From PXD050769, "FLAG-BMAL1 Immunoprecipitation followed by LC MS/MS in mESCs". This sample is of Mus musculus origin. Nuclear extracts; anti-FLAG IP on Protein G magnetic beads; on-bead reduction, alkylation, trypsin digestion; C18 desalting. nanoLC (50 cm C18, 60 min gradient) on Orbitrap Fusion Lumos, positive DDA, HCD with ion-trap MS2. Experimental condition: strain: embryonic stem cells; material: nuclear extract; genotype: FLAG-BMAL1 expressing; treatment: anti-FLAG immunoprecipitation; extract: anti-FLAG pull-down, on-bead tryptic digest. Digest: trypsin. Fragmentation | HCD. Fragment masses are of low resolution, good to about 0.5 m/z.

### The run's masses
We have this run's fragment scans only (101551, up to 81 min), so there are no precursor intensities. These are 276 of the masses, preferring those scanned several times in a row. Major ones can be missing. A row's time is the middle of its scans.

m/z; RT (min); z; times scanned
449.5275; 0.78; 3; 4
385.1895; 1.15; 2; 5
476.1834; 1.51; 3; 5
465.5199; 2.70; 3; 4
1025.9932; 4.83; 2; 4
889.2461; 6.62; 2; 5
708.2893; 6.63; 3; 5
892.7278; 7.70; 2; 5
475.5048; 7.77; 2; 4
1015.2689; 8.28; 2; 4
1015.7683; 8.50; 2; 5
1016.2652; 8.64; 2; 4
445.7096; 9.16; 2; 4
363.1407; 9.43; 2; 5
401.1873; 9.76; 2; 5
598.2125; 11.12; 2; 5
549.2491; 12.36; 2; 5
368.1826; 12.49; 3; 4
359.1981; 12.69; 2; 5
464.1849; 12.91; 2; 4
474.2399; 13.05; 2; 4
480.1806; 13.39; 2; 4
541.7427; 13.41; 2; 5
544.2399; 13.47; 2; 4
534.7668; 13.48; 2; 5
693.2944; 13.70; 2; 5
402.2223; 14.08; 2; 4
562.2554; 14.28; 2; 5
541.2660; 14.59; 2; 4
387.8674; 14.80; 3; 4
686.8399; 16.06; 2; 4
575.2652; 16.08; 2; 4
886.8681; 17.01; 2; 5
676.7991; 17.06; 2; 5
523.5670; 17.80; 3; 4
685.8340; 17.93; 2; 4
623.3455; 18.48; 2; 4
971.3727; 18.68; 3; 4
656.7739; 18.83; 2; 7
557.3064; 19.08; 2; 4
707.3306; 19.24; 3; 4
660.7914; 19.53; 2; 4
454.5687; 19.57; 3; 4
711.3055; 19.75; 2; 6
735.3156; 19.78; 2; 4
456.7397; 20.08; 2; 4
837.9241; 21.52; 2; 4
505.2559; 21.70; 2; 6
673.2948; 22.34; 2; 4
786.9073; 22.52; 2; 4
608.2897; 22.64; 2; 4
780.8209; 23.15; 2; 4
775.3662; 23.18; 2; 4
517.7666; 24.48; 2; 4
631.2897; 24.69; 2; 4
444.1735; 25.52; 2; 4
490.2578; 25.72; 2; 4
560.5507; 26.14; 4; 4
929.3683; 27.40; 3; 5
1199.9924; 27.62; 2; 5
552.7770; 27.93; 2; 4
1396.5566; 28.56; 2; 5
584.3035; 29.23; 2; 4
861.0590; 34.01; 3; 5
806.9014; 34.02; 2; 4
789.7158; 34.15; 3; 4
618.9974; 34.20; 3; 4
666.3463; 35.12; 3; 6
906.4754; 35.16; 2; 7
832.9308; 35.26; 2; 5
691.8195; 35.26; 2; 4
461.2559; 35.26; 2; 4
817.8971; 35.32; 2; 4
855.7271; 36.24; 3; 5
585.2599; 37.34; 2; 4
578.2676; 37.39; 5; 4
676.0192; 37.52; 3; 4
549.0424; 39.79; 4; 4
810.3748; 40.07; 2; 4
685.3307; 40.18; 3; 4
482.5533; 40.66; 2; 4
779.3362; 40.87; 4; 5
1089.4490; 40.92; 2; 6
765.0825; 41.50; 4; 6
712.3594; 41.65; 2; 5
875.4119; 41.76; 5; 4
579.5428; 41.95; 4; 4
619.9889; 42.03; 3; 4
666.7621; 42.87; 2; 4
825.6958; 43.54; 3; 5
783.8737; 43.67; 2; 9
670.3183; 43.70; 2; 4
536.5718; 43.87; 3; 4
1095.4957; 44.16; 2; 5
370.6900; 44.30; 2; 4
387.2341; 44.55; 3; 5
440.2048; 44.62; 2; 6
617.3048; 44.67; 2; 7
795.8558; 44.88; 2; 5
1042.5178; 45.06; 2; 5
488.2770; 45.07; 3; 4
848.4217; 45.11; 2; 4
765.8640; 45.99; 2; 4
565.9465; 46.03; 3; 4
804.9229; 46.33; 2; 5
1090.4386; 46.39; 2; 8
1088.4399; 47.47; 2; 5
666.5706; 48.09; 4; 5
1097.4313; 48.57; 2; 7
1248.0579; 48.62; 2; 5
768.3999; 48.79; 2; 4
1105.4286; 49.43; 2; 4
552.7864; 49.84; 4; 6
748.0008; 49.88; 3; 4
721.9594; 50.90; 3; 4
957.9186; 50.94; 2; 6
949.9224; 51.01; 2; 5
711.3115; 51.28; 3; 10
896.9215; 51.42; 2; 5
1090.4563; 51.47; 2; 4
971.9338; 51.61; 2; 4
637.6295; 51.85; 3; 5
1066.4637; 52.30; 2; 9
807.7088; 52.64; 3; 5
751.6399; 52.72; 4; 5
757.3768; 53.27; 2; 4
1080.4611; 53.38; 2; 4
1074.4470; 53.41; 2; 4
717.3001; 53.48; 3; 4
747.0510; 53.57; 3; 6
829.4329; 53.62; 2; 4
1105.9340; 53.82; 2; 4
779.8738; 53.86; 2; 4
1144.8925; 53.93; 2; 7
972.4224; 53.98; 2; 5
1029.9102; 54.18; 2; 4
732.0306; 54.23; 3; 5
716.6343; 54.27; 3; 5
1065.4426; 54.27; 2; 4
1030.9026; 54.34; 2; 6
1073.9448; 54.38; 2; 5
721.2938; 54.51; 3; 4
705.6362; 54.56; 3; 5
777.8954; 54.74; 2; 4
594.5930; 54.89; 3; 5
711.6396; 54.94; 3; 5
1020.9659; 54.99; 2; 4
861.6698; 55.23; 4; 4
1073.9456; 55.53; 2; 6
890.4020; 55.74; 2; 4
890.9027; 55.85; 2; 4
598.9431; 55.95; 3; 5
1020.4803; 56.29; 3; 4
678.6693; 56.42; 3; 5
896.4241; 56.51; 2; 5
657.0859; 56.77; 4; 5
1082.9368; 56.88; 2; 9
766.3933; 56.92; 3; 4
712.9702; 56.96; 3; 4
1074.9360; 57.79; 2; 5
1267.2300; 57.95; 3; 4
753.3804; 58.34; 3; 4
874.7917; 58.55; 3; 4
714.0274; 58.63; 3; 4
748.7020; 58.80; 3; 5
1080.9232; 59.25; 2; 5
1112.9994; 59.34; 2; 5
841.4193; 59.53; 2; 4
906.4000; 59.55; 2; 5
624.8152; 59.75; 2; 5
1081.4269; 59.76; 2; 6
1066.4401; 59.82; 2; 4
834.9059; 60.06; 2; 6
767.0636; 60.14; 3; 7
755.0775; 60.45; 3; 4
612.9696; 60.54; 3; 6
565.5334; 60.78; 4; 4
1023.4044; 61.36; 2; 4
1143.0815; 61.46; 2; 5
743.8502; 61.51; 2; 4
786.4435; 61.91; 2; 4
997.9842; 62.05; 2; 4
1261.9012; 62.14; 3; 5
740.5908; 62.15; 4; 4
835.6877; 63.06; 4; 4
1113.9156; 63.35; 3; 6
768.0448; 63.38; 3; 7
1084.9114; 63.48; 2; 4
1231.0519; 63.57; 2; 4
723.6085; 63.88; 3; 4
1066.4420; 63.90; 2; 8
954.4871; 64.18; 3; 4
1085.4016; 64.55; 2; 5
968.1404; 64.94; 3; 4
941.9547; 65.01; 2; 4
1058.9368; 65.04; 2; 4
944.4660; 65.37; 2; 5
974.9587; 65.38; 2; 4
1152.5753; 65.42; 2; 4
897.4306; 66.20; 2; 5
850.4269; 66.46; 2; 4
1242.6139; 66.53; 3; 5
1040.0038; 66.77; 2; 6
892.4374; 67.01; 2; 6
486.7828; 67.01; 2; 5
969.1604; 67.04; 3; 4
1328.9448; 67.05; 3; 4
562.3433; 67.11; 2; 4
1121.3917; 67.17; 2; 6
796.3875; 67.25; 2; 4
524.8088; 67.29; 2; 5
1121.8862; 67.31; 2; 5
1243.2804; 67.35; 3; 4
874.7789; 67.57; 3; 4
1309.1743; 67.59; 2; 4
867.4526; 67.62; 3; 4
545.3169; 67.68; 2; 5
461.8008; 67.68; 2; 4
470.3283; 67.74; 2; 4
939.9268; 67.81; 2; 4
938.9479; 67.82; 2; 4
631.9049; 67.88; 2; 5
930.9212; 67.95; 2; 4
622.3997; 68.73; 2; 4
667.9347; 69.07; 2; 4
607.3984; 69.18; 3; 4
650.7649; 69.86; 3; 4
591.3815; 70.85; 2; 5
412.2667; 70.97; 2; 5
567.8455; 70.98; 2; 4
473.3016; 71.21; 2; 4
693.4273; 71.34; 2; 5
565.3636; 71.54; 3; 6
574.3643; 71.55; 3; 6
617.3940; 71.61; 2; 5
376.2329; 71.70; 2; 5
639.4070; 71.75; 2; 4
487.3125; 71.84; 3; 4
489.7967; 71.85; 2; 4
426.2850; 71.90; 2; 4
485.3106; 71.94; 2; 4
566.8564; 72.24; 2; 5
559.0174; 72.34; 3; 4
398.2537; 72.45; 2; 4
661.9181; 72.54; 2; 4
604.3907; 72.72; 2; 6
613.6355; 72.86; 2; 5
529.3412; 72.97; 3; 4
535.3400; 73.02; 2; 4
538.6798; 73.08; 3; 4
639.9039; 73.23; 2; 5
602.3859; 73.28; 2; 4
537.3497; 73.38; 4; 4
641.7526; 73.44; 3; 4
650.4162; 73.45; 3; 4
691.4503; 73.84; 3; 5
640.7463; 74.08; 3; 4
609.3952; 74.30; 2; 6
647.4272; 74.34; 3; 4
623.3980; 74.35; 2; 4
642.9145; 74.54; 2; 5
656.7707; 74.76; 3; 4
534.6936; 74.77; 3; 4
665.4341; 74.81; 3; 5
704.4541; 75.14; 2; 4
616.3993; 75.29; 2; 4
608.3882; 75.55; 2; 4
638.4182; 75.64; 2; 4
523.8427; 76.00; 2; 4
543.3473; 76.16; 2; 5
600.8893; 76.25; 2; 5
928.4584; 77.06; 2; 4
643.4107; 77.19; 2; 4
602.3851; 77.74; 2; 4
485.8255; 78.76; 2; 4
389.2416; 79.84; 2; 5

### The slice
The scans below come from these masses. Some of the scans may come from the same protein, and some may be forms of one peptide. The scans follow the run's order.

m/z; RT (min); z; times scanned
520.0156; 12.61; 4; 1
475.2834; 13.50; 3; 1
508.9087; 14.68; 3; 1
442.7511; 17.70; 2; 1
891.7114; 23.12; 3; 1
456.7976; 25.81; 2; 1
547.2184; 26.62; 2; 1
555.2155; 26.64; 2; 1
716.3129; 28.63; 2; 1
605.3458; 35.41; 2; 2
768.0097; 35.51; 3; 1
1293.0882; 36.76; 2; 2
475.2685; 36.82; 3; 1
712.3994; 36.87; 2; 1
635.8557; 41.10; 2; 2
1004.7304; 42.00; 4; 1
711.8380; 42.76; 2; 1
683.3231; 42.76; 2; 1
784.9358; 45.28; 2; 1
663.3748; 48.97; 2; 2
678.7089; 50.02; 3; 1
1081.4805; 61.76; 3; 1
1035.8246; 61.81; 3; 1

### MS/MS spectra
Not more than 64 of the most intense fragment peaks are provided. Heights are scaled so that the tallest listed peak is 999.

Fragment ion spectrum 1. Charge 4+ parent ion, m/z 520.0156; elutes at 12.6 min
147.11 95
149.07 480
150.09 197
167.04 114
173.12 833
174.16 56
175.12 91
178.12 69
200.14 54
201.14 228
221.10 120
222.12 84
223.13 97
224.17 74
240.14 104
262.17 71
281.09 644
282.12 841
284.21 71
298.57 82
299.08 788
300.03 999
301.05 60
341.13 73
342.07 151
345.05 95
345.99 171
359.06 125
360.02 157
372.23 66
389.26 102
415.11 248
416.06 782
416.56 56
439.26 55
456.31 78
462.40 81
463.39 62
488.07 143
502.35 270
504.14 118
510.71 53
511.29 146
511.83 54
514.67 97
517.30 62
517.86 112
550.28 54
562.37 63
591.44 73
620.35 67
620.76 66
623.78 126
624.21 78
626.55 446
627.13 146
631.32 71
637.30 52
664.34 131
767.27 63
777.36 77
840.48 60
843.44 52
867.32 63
Call: TVSGTQKEPDEKLNSTSQK
Assignment confidence: 99%
Assignments: y1 147.11; y5 550.28; y6 664.34; y7 777.36; y7 2+ 389.26; y9 2+ 517.86; y11 2+ 623.78; y17 3+ 626.55; b2 201.14; b4 345.05; a2 173.12; b8 2+ or y11 3+ 416.06

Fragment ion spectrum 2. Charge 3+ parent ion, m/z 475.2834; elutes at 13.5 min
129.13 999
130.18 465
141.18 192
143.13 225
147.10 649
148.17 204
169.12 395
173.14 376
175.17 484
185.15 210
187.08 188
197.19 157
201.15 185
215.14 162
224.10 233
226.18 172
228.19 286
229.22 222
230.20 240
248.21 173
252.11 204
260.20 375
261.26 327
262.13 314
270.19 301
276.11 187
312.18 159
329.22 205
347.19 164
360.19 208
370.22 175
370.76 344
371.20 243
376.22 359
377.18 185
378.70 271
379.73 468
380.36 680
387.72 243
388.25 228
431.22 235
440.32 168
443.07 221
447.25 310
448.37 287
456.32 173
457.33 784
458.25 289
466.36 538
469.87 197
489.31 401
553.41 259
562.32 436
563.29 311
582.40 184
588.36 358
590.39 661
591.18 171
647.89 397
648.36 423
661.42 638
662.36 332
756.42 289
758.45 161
Call: KPVDKTSNPPVIK as its M+1 isotope
Assignment confidence: 99%
Assignments: y1 147.10; y2 260.20; y4 456.32; y5 553.41; y12 2+ 648.36; b2 226.18; b4 440.32; b7 756.42; b7 2+ 378.70; b11 2+ 582.40; y1-H2O 129.13

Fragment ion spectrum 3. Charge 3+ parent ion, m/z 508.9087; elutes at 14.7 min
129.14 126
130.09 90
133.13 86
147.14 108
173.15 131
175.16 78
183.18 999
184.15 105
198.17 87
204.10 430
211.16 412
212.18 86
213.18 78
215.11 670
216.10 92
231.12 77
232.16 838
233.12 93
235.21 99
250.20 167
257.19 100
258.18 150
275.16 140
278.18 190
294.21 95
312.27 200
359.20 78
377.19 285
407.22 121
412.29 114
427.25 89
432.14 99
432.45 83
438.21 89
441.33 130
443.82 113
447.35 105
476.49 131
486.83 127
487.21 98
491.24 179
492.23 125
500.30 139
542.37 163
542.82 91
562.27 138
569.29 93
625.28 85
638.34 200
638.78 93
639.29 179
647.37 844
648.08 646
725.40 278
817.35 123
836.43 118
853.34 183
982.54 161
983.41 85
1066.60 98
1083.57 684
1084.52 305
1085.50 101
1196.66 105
Call: AC[Carbamidomethyl]PITEQSEPHQK
Assignment confidence: 99%
Assignments: y1 147.14; y2 275.16; y3 412.29; y5 638.34; y6 725.40; y7 853.34; y7 2+ 427.25; y8 982.54; y9 1083.57; y9 2+ 542.37; y10 1196.66; y11 2+ 647.37; y11 3+ 432.14; b2 232.16; y1-H2O 129.14; y2-H2O 257.19; y2-NH3 258.18; y7-NH3 836.43; a2 204.10; y8 iso1 983.41; y9 iso1 1084.52

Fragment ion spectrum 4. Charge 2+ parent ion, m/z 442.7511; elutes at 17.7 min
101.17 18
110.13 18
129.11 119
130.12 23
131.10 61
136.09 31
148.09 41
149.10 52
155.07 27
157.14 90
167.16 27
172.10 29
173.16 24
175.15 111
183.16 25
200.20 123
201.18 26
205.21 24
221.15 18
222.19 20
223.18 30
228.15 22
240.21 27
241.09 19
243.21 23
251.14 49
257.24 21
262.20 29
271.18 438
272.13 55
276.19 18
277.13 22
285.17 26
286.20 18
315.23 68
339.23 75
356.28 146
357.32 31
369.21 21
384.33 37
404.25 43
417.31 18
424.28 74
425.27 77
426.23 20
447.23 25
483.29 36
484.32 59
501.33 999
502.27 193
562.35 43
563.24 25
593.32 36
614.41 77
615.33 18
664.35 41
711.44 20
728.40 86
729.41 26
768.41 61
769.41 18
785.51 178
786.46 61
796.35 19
Call: VGNIPTQR
Assignment confidence: 99%
Assignments: y1 175.15; y3 404.25; y4 501.33; y4 2+ 251.14; y5 614.41; y6 728.40; y7 785.51; b2 157.14; b3 271.18; b4 384.33; y2-H2O 285.17; y4-H2O 483.29; y4-NH3 484.32; y7-NH3 768.41; a2 129.11; a3 243.21; y4 iso1 502.27; y5 iso1 615.33; y6 iso1 729.41; y7-NH3 iso1 769.41; y7 iso1 786.46

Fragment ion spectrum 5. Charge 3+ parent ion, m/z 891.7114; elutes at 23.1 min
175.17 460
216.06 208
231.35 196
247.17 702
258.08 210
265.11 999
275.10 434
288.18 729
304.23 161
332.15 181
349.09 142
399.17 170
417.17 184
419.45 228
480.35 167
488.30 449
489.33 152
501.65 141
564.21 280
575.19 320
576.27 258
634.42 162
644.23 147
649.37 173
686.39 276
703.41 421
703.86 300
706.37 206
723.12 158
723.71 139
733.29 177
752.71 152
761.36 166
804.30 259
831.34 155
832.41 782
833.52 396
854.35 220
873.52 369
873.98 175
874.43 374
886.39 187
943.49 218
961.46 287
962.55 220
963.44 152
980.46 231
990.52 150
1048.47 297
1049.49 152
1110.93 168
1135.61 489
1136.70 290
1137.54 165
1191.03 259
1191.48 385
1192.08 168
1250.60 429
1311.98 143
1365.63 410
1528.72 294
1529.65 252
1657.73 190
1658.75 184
Call: EYGSQEGKHEYDDSSEEQSAEIR
Assignment confidence: 99%
Assignments: y1 175.17; y2 288.18; y4 488.30; y5 575.19; y6 703.41; y7 832.41; y8 961.46; y9 1048.47; y10 1135.61; y11 1250.60; y12 1365.63; y13 1528.72; y14 1657.73; y17 2+ 990.52; y21 2+ 1191.48; y3-H2O 399.17; y6-NH3 686.39; y8-H2O 943.49; b2-H2O 275.10; b3-H2O 332.15; b7-H2O 733.29; a2 265.11; y3 or y7 2+ 417.17; y4 iso1 489.33; y7 iso1 833.52; y8 iso1 962.55; y9 iso1 1049.49; y10 iso1 1136.70; y13 iso1 1529.65; y14 iso1 1658.75

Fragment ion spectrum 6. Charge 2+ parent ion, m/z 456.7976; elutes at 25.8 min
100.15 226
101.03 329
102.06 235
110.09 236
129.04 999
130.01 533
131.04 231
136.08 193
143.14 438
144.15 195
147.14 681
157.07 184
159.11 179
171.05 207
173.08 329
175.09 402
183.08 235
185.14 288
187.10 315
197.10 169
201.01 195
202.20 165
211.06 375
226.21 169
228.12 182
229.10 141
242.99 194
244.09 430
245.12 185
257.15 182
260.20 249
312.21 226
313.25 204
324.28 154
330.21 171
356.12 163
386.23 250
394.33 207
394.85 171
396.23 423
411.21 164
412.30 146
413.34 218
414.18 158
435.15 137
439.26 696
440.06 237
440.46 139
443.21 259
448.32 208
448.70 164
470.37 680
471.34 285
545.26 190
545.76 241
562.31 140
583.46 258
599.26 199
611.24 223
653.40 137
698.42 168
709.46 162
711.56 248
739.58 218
Call: SNKIPLLK
Assignment confidence: 99%
Assignments: y1 147.14; y2 260.20; y4 470.37; y5 583.46; y6 711.56; y7 2+ 413.34; b3 330.21; b4 443.21; b6 653.40; y1-H2O 129.04; b2-NH3 185.14; b3-H2O 312.21; y4 iso1 471.34

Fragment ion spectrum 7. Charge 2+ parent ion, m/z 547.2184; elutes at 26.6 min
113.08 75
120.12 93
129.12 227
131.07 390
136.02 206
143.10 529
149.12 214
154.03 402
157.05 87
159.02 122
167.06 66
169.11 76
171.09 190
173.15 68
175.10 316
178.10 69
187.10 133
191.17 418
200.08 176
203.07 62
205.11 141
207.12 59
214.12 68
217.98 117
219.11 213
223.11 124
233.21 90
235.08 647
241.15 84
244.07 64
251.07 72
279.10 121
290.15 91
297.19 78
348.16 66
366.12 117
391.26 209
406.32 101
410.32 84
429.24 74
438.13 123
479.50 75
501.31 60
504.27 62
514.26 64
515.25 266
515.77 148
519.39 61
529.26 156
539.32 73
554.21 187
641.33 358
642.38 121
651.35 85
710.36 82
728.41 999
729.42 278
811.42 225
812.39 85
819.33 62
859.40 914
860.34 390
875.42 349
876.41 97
Call: SM[Oxidation]MSSYTDR
Assignment confidence: 65%
Not ruled out: SMM[Oxidation]SSYTDR, 35%
Same sequence; the site is what is uncertain.
Assignments under the best match: y1 175.10; y2 290.15; y3 391.26; y4 554.21; y5 641.33; y6 728.41; y7 859.40; b2 235.08; b3 366.12; y1-H2O 157.05; y6-H2O 710.36; b3-H2O 348.16; a2 207.12; immonium Y 136.02; y5 iso1 642.38; y6 iso1 729.42; y7 iso1 860.34

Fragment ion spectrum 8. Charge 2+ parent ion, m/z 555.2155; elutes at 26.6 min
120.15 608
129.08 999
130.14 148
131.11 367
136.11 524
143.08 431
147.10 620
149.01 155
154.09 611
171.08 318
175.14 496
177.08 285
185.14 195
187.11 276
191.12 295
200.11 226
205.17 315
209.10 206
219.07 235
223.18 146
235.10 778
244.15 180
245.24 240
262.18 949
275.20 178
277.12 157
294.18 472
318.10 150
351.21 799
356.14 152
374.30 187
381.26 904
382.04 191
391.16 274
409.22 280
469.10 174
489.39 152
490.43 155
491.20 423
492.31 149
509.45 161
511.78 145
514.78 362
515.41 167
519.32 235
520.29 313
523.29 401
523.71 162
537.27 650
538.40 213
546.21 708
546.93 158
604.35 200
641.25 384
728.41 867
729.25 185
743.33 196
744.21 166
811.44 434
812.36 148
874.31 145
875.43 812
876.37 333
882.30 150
Call: SM[Oxidation]M[Oxidation]SSYTDR
Assignment confidence: 99%
Assignments: y1 175.14; y3 391.16; y5 641.25; y6 728.41; y7 875.43; y8 2+ 511.78; b2 235.10; b4 469.10; precursor-H2O 2+ 546.21; immonium Y 136.11; y6 iso1 729.25; y7 iso1 876.37

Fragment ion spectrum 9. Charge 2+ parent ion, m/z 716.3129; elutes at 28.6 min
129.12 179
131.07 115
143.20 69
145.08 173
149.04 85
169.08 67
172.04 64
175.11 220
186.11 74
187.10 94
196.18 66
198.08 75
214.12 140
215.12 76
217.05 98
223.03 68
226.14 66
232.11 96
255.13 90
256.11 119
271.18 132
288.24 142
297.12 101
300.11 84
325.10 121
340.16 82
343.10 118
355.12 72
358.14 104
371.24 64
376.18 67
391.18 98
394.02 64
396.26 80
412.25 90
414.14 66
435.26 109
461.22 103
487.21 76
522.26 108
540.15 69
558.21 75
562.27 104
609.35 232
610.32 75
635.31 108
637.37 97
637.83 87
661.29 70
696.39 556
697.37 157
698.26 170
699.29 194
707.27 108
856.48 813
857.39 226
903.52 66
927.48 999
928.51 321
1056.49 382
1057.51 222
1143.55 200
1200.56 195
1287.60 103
Call: GSSGSEAC[Carbamidomethyl]SSSFLR
Assignment confidence: 99%
Assignments: y1 175.11; y2 288.24; y3 435.26; y4 522.26; y5 609.35; y6 696.39; y7 856.48; y8 927.48; y9 1056.49; y10 1143.55; y11 1200.56; y12 1287.60; b2 145.08; b3 232.11; b5 376.18; y12-H2O 2+ 635.31; b3-H2O 214.12; b5-H2O 358.14; b6-H2O 487.21; b7-H2O 558.21; y2-NH3 or b4-H2O 271.18; precursor-H2O 2+ 707.27; y5 iso1 610.32; y6 iso1 697.37; y7 iso1 857.39; y8 iso1 928.51; y9 iso1 1057.51

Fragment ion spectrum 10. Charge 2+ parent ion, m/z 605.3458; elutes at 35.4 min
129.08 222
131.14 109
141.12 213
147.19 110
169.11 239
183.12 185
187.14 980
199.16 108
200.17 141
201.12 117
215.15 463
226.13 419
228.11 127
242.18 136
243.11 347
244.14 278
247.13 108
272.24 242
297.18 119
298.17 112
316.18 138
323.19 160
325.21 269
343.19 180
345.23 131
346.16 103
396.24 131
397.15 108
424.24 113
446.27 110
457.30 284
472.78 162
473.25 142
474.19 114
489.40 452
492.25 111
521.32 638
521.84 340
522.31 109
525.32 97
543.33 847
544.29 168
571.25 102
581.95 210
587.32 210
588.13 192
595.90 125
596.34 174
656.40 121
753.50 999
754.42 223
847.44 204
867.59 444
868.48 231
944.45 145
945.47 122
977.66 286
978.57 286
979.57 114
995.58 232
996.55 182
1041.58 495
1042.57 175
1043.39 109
Call: TLQNPLPTTPK
Assignment confidence: 99%
Assignments: y1 147.19; y3 345.23; y4 446.27; y5 543.33; y5 2+ 272.24; y6 656.40; y7 753.50; y8 867.59; y9 995.58; b2 215.15; b3 343.19; b4 457.30; y1-H2O 129.08; y2-H2O 226.13; y5-H2O 525.32; y9-NH3 978.57; b3-H2O 325.21; b8-H2O 847.44; a2 187.14; precursor-H2O 2+ 596.34; y5 iso1 544.29; y7 iso1 754.42; y8 iso1 868.48; y9-NH3 iso1 979.57; y9 iso1 996.55

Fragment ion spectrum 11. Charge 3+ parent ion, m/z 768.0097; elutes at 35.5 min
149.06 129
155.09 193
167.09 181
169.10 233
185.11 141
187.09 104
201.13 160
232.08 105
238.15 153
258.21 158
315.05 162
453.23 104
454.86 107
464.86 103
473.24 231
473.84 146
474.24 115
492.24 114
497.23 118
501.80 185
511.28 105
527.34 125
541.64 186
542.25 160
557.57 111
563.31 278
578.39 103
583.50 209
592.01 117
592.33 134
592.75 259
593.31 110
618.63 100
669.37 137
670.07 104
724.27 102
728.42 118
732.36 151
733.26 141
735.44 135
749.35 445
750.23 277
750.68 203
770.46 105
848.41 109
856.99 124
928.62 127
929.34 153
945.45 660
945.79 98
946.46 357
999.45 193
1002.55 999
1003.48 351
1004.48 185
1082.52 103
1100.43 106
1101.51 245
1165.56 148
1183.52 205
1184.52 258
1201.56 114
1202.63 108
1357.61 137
Call: DAEHN[Deamidated]TVC[Carbamidomethyl]ATTVGPVGEASEEK
Assignment confidence: 95%
Assignments: y4 492.24; y5 563.31; y7 749.35; y8 848.41; y9 945.45; y9 2+ 473.24; y10 1002.55; y10 2+ 501.80; y11 1101.51; b2 187.09; b4 453.23; b6 669.37; b8 2+ 464.86; b9 999.45; b10 1100.43; b11 1201.56; b13 1357.61; y2-H2O 258.21; y7-NH3 732.36; b2-H2O 169.10; b10-H2O 1082.52; b11-H2O 1183.52; b11-H2O 2+ 592.33; y7 iso1 750.23; y10 iso1 1003.48

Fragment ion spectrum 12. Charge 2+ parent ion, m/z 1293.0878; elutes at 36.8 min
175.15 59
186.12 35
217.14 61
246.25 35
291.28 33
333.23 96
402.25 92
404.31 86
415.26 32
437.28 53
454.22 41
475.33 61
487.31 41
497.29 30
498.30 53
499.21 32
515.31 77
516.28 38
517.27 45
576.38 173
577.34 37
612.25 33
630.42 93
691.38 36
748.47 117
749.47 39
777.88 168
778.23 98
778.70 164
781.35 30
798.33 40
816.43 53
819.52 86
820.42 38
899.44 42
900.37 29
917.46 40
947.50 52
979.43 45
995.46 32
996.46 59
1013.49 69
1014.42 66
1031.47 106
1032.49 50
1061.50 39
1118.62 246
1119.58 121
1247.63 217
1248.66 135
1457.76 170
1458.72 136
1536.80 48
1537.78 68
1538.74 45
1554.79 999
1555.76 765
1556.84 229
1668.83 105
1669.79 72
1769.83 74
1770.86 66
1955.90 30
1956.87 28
Call: SEGQLN[Deamidated]GETNPPIEGNQAGDTAASAR
Assignment confidence: 98%
Assignments: y1 175.15; y3 333.23; y4 404.31; y5 475.33; y6 576.38; y7 691.38; y8 748.47; y9 819.52; y10 947.50; y11 1061.50; y12 1118.62; y13 1247.63; y15 1457.76; y16 1554.79; y16 2+ 777.88; y17 1668.83; y18 1769.83; y20 1955.90; b2 217.14; b4 402.25; b5 515.31; b6 630.42; b8 816.43; b9 917.46; b10 1031.47; y16-H2O 1536.80; y16-NH3 1537.78; b5-H2O 497.29; b5-NH3 498.30; b6-H2O 612.25; b8-H2O 798.33; b9-H2O 899.44; b10-H2O 1013.49; a5 487.31; y6 iso1 577.34; y8 iso1 749.47; y9 iso1 820.42; b10 iso1 1032.49; y12 iso1 1119.58; y13 iso1 1248.66; y15 iso1 1458.72; y16-NH3 iso1 1538.74; y16 iso1 1555.76; y17 iso1 1669.79; y18 iso1 1770.86; y20 iso1 1956.87

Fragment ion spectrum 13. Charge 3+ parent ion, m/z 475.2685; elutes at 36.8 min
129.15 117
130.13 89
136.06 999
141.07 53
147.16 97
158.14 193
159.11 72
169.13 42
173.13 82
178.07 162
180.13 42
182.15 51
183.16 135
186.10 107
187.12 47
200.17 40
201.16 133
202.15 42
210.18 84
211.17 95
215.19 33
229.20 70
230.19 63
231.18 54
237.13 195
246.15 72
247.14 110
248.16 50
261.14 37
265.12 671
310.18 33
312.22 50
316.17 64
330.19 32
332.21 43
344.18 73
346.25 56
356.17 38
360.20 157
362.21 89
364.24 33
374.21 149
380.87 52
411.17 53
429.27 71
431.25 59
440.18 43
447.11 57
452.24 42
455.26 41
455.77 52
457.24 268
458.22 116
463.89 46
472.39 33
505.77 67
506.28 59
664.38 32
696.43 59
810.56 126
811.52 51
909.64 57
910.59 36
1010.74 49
Call: NADLTVNSHLIVK
Assignment confidence: 99%
Assignments: y1 147.16; y2 246.15; y4 472.39; y4 2+ 237.13; y6 696.43; y7 810.56; y8 909.64; y9 1010.74; y9 2+ 505.77; b2 186.10; y1-H2O 129.15; y2-NH3 229.20; y7-H2O 3+ 265.12; b2-NH3 169.13; a2 158.14; y7 iso1 811.52; y8 iso1 910.59

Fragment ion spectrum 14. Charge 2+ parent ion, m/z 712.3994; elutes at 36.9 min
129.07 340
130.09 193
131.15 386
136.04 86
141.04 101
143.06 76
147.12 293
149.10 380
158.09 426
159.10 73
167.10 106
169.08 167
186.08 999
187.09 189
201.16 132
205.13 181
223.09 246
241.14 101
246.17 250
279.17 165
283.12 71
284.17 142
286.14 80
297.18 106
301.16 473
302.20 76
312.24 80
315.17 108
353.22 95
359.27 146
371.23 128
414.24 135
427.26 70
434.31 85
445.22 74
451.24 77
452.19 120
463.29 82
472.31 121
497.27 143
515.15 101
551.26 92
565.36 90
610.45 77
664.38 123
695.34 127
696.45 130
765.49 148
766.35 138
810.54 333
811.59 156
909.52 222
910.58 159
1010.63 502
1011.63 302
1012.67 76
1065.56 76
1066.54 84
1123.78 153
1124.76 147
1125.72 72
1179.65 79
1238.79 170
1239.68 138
Same neutral mass as scan 13, in a different charge state and at about the same time. Recurring here: scan 13's b2, y1, y2, y4, y6, y7, y8 and y9.
Call: NADLTVNSHLIVK
Assignment confidence: 99%
Assignments: y1 147.12; y2 246.17; y3 359.27; y4 472.31; y6 696.45; y7 810.54; y8 909.52; y9 1010.63; y10 1123.78; y11 1238.79; b2 186.08; b3 301.16; b4 414.24; b5 515.15; b10 1065.56; y1-H2O 129.07; b2-NH3 169.08; b3-H2O 283.12; b3-NH3 284.17; b5-H2O 497.27; a2 158.09; y7 iso1 811.59; y8 iso1 910.58; y9 iso1 1011.63; y11 iso1 1239.68

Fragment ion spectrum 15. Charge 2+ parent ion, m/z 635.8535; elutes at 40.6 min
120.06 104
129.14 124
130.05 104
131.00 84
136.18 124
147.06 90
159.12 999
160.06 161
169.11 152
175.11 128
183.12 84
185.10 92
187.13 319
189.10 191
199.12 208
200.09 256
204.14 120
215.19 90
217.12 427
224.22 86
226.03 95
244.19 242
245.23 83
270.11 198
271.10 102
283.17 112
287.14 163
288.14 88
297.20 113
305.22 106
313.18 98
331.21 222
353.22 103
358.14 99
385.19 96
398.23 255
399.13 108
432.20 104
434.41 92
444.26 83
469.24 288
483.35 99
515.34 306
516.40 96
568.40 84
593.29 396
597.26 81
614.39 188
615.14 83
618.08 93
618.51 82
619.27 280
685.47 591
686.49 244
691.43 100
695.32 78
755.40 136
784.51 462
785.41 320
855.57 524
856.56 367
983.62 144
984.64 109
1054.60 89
Call: ESAQAVAVALSPK
Assignment confidence: 99%
Assignments: y1 147.06; y2 244.19; y3 331.21; y4 444.26; y5 515.34; y6 614.39; y7 685.47; y8 784.51; y9 855.57; y10 983.62; y11 1054.60; b2 217.12; b3 288.14; y1-H2O 129.14; y3-H2O 313.18; b2-H2O 199.12; b3-H2O 270.11; b4-H2O 398.23; b5-H2O 469.24; a2 189.10; y5 iso1 516.40; y7 iso1 686.49; y9 iso1 856.56; y10 iso1 984.64

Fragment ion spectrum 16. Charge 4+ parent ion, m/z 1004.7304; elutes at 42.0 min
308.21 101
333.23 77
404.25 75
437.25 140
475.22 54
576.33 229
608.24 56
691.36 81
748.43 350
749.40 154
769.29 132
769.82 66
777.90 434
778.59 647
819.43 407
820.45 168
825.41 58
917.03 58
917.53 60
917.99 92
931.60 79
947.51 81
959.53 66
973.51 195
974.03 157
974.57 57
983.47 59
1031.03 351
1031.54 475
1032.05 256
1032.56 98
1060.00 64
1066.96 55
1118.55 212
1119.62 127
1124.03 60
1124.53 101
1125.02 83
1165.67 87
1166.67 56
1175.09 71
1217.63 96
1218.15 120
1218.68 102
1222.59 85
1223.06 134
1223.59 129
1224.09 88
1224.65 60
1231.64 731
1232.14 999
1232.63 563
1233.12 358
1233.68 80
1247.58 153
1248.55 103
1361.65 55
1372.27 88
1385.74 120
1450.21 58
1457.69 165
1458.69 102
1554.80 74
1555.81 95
Compared with scan 12, this peptide measures about 1430.73 Da heavier. Shared peaks include that scan's y8, y9, y10, y12, y13, y15, y16 and y16 2+.
Call: FREIQQELSSGRSEGQLN[Deamidated]GETNPPIEGNQAGDTAASAR
Assignment confidence: 80%
Assignments: y3 333.23; y4 404.25; y5 475.22; y6 576.33; y7 691.36; y8 748.43; y9 819.43; y10 947.51; y12 1118.55; y13 1247.58; y15 1457.69; y16 1554.80; y16 2+ 777.90; b7 931.60; b10 1218.68; b16 2+ 917.03; b17 2+ 973.51; b18 2+ 1031.03; b19 2+ 1060.00; b20 2+ 1124.53; b22 2+ 1231.64; b21-H2O 2+ 1165.67; y8 iso1 749.40; y9 iso1 820.45; y12 iso1 1119.62; y13 iso1 1248.55; y15 iso1 1458.69

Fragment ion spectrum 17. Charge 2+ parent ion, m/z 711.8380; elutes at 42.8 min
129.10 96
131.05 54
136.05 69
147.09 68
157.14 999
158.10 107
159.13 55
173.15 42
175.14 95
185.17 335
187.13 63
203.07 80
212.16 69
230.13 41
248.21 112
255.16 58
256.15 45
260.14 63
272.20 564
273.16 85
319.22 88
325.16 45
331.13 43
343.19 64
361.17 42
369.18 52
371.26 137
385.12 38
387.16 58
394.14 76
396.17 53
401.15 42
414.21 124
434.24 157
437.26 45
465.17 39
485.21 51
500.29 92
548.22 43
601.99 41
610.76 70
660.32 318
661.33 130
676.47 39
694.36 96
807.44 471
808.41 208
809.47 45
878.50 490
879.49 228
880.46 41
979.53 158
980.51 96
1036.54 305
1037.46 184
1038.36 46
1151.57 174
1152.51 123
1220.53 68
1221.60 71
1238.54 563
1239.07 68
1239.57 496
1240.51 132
Call: AISDGTAFC[Carbamidomethyl]EVPR
Assignment confidence: 99%
Assignments: y1 175.14; y3 371.26; y4 500.29; y5 660.32; y6 807.44; y7 878.50; y8 979.53; y9 1036.54; y11 1238.54; y12 2+ 676.47; b2 185.17; b4 387.16; y11-NH3 1221.60; b4-H2O 369.18; a2 157.14; y2 or b3 272.20; y10 or b11 1151.57; y5 iso1 661.33; y6 iso1 808.41; y7 iso1 879.49; y8 iso1 980.51; y9 iso1 1037.46

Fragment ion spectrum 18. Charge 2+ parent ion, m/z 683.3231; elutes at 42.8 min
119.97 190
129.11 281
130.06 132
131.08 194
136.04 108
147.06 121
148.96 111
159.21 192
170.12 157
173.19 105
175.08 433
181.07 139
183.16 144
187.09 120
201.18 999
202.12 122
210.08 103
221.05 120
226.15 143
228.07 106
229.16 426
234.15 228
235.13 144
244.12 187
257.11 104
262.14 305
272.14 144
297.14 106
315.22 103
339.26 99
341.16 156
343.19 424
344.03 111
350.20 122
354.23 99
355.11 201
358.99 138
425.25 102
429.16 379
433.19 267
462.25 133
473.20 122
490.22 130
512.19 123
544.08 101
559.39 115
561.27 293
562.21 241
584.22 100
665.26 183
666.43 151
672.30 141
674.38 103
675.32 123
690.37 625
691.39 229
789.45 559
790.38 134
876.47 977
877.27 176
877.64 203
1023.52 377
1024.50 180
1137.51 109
Call: DLNFSVEQGNSR
Assignment confidence: 99%
Assignments: y1 175.08; y2 262.14; y4 433.19; y5 561.27; y6 690.37; y7 789.45; y8 876.47; y9 1023.52; y10 1137.51; b2 229.16; b3 343.19; b4 490.22; y2-H2O 244.12; y6-H2O 672.30; b4-NH3 473.20; a2 201.18; a3 315.22; a4 462.25; precursor-H2O 2+ 674.38; immonium F 119.97; y6 iso1 691.39; y7 iso1 790.38; y8 iso1 877.27; y9 iso1 1024.50

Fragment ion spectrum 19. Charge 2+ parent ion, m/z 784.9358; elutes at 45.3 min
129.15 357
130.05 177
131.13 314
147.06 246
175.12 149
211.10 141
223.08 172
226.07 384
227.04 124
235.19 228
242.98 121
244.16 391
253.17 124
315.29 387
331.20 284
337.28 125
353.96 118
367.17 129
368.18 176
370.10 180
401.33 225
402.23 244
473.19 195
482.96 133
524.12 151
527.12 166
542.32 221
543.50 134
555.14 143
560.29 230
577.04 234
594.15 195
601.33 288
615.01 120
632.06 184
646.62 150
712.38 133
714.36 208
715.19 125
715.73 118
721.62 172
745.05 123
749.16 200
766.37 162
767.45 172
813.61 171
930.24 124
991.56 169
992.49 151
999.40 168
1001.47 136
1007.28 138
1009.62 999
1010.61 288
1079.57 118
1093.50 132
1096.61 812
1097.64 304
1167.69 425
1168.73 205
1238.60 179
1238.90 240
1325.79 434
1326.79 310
Call: DKSAASPVVISIPER
Assignment confidence: 99%
Assignments: y1 175.12; y3 401.33; y5 601.33; y6 714.36; y7 813.61; y9 1009.62; y10 1096.61; y11 1167.69; y12 1238.60; y13 1325.79; b2 244.16; b3 331.20; b4 402.23; b5 473.19; b6 560.29; b2-H2O 226.07; b6-H2O 542.32; y6 iso1 715.19; y9 iso1 1010.61; y10 iso1 1097.64; y13 iso1 1326.79

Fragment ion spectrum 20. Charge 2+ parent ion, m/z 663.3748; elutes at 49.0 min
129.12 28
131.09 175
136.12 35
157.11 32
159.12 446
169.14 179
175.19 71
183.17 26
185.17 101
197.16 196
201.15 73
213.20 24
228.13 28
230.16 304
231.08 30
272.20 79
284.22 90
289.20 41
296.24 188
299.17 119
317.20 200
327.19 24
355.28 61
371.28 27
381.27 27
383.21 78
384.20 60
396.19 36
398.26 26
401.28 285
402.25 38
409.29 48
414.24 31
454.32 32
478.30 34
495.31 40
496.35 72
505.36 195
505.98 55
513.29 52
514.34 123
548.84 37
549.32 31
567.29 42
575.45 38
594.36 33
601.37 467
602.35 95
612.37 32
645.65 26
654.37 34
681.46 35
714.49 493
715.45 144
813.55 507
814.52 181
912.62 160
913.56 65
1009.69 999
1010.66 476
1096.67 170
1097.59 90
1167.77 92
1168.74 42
Compared with scan 19, the neutral mass is about 243.12 Da lighter. The peaks in common include that scan's y1, y3, y5, y6, y7, y9, y10 and y11. Moved by the same mass: that scan's b4 to 159.12 (b2 here), b5 to 230.16 (b3 here), b6 to 317.20 (b4 here).
Call: SAASPVVISIPER
Assignment confidence: 99%
Assignments: y1 175.19; y3 401.28; y4 514.34; y5 601.37; y6 714.49; y7 813.55; y8 912.62; y9 1009.69; y9 2+ 505.36; y10 1096.67; y10 2+ 548.84; y11 1167.77; b2 159.12; b3 230.16; b4 317.20; b5 414.24; b6 513.29; b7 612.37; y1-H2O 157.11; y3-H2O 383.21; b4-H2O 299.17; b5-H2O 396.19; b6-H2O 495.31; b7-H2O 594.36; a2 131.09; a4 289.20; y3 iso1 402.25; y5 iso1 602.35; y6 iso1 715.45; y7 iso1 814.52; y8 iso1 913.56; y9 iso1 1010.66; y10 iso1 1097.59; y11 iso1 1168.74

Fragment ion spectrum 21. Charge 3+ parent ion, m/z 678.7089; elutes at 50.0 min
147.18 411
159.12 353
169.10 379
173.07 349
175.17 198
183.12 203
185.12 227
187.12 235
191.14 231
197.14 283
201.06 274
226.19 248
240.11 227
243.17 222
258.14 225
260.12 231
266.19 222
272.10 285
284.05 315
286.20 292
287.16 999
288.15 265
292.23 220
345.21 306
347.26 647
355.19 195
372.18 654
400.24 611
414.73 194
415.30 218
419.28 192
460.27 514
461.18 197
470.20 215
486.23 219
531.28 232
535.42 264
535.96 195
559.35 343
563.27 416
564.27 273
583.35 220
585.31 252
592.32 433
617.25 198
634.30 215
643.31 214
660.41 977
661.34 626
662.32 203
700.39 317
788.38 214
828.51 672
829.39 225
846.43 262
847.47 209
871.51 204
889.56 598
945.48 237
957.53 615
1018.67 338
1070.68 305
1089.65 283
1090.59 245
Call: YKDGVPVSVAETQTVISIK
Assignment confidence: 99%
Assignments: y1 147.18; y2 260.12; y3 347.26; y4 460.27; y5 559.35; y6 660.41; y8 889.56; y9 1018.67; y10 1089.65; b2 292.23; b5 563.27; b8 846.43; b9 945.48; y2-NH3 243.17; y8-H2O 871.51; b6-NH3 643.31; y7 or b15 2+ 788.38; y4 iso1 461.18; y10 iso1 1090.59

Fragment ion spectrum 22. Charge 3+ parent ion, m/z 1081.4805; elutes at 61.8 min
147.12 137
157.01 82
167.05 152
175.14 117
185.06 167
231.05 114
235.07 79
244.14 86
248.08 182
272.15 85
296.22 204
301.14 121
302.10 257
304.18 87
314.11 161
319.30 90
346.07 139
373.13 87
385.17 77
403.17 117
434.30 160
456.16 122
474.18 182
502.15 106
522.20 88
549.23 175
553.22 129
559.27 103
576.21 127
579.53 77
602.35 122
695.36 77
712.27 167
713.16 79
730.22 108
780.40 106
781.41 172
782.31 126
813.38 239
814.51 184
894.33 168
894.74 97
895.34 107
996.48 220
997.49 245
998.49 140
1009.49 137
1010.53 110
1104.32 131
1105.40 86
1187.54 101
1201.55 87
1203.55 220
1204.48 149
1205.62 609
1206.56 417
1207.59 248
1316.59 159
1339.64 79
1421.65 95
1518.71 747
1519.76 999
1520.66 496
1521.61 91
Call: NGEESKDDDNVFSSSLPSEPVDISTAMSER
Assignment confidence: 90%
Assignments: y1 175.14; y2 304.18; y4 522.20; y7 781.41; y9 1009.49; y11 1205.62; y13 1421.65; y14 1518.71; b3 301.14; b10 1104.32; b11 1203.55; b11 2+ 602.35; y3-H2O 373.13; y11-H2O 1187.54; b25-H2O 2+ or y12-H2O 1316.59; y9 iso1 1010.53; b10 iso1 1105.40; b11 iso1 1204.48; y11 iso1 1206.56

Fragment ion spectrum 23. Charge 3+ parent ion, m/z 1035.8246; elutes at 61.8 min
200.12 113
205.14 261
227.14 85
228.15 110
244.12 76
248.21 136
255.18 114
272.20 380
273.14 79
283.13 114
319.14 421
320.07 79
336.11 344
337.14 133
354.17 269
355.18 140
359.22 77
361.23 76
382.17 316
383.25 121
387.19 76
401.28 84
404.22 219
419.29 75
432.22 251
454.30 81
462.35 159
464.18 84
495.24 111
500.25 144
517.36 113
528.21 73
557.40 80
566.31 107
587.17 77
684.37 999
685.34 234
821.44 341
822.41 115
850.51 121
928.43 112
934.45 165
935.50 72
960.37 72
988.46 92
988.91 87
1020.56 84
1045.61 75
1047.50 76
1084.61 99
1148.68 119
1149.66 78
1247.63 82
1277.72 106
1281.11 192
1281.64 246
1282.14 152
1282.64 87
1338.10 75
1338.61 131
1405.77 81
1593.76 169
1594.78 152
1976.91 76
Call: GM[Oxidation]NLLGGDENLGPEVGMQETLLHPGEEPR
Assignment confidence: 99%
Assignments: y2 272.20; y3 401.28; y5 587.17; y6 684.37; y7 821.44; y8 934.45; y9 1047.50; y10 1148.68; y11 1277.72; y12 1405.77; y14 1593.76; y17 2+ 960.37; y18 2+ 988.46; y24 2+ 1281.11; y25 2+ 1338.10; b2 205.14; b3 319.14; b4 432.22; y2-NH3 255.18; b5-NH3 528.21; a4 404.22; a5 517.36; y6 iso1 685.34; y7 iso1 822.41; y8 iso1 935.50; y10 iso1 1149.66; y14 iso1 1594.78

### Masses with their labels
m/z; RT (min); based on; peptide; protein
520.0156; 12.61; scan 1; TVSGTQKEPDEKLNSTSQK; a variant or close relative of Znf106
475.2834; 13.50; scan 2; KPVDKTSNPPVIK as its M+1 isotope; Znf106
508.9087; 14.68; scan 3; AC[Carbamidomethyl]PITEQSEPHQK; a variant or close relative of Znf106
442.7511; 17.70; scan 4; VGNIPTQR; Znf106
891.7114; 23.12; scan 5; EYGSQEGKHEYDDSSEEQSAEIR; a variant or close relative of Rbm10
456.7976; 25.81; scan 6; SNKIPLLK; Znf106
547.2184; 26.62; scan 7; SM[Oxidation]MSSYTDR (site uncertain); Son
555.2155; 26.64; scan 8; SM[Oxidation]M[Oxidation]SSYTDR; Son
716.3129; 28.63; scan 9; GSSGSEAC[Carbamidomethyl]SSSFLR; Znf106
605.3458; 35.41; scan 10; TLQNPLPTTPK; Znf106
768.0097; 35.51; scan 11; DAEHN[Deamidated]TVC[Carbamidomethyl]ATTVGPVGEASEEK; Son
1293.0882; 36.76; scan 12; SEGQLN[Deamidated]GETNPPIEGNQAGDTAASAR; Son
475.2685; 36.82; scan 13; NADLTVNSHLIVK; Son
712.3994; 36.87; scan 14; NADLTVNSHLIVK; Son
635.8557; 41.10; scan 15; ESAQAVAVALSPK; Son
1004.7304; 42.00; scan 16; FREIQQELSSGRSEGQLN[Deamidated]GETNPPIEGNQAGDTAASAR (uncertain); Son, if the peptide is right
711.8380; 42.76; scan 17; AISDGTAFC[Carbamidomethyl]EVPR; a variant or close relative of Znf106
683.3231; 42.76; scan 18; DLNFSVEQGNSR; Znf106
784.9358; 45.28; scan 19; DKSAASPVVISIPER; Son
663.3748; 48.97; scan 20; SAASPVVISIPER; Son
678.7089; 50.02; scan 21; YKDGVPVSVAETQTVISIK; Znf106
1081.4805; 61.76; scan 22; NGEESKDDDNVFSSSLPSEPVDISTAMSER; Son
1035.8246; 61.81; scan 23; GM[Oxidation]NLLGGDENLGPEVGMQETLLHPGEEPR; Son

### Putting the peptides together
- Scans 1, 2, 3, 4, 6, 9, 10, 17, 18 and 21: 10 peptides of Zinc finger protein 106 (Znf106, O88466) or of its close relatives.
- Scans 7, 8, 11, 12, 13, 14, 15, 19, 20, 22 and 23: 9 peptides of Protein SON (Son, Q9QX47). These scans cover residues 29-54, 1108-1116, 1515-1543, 1560-1594, 1713-1725, 1789-1803 and 2219-2248 of its 2444 residues. Scan 16 may belong here too.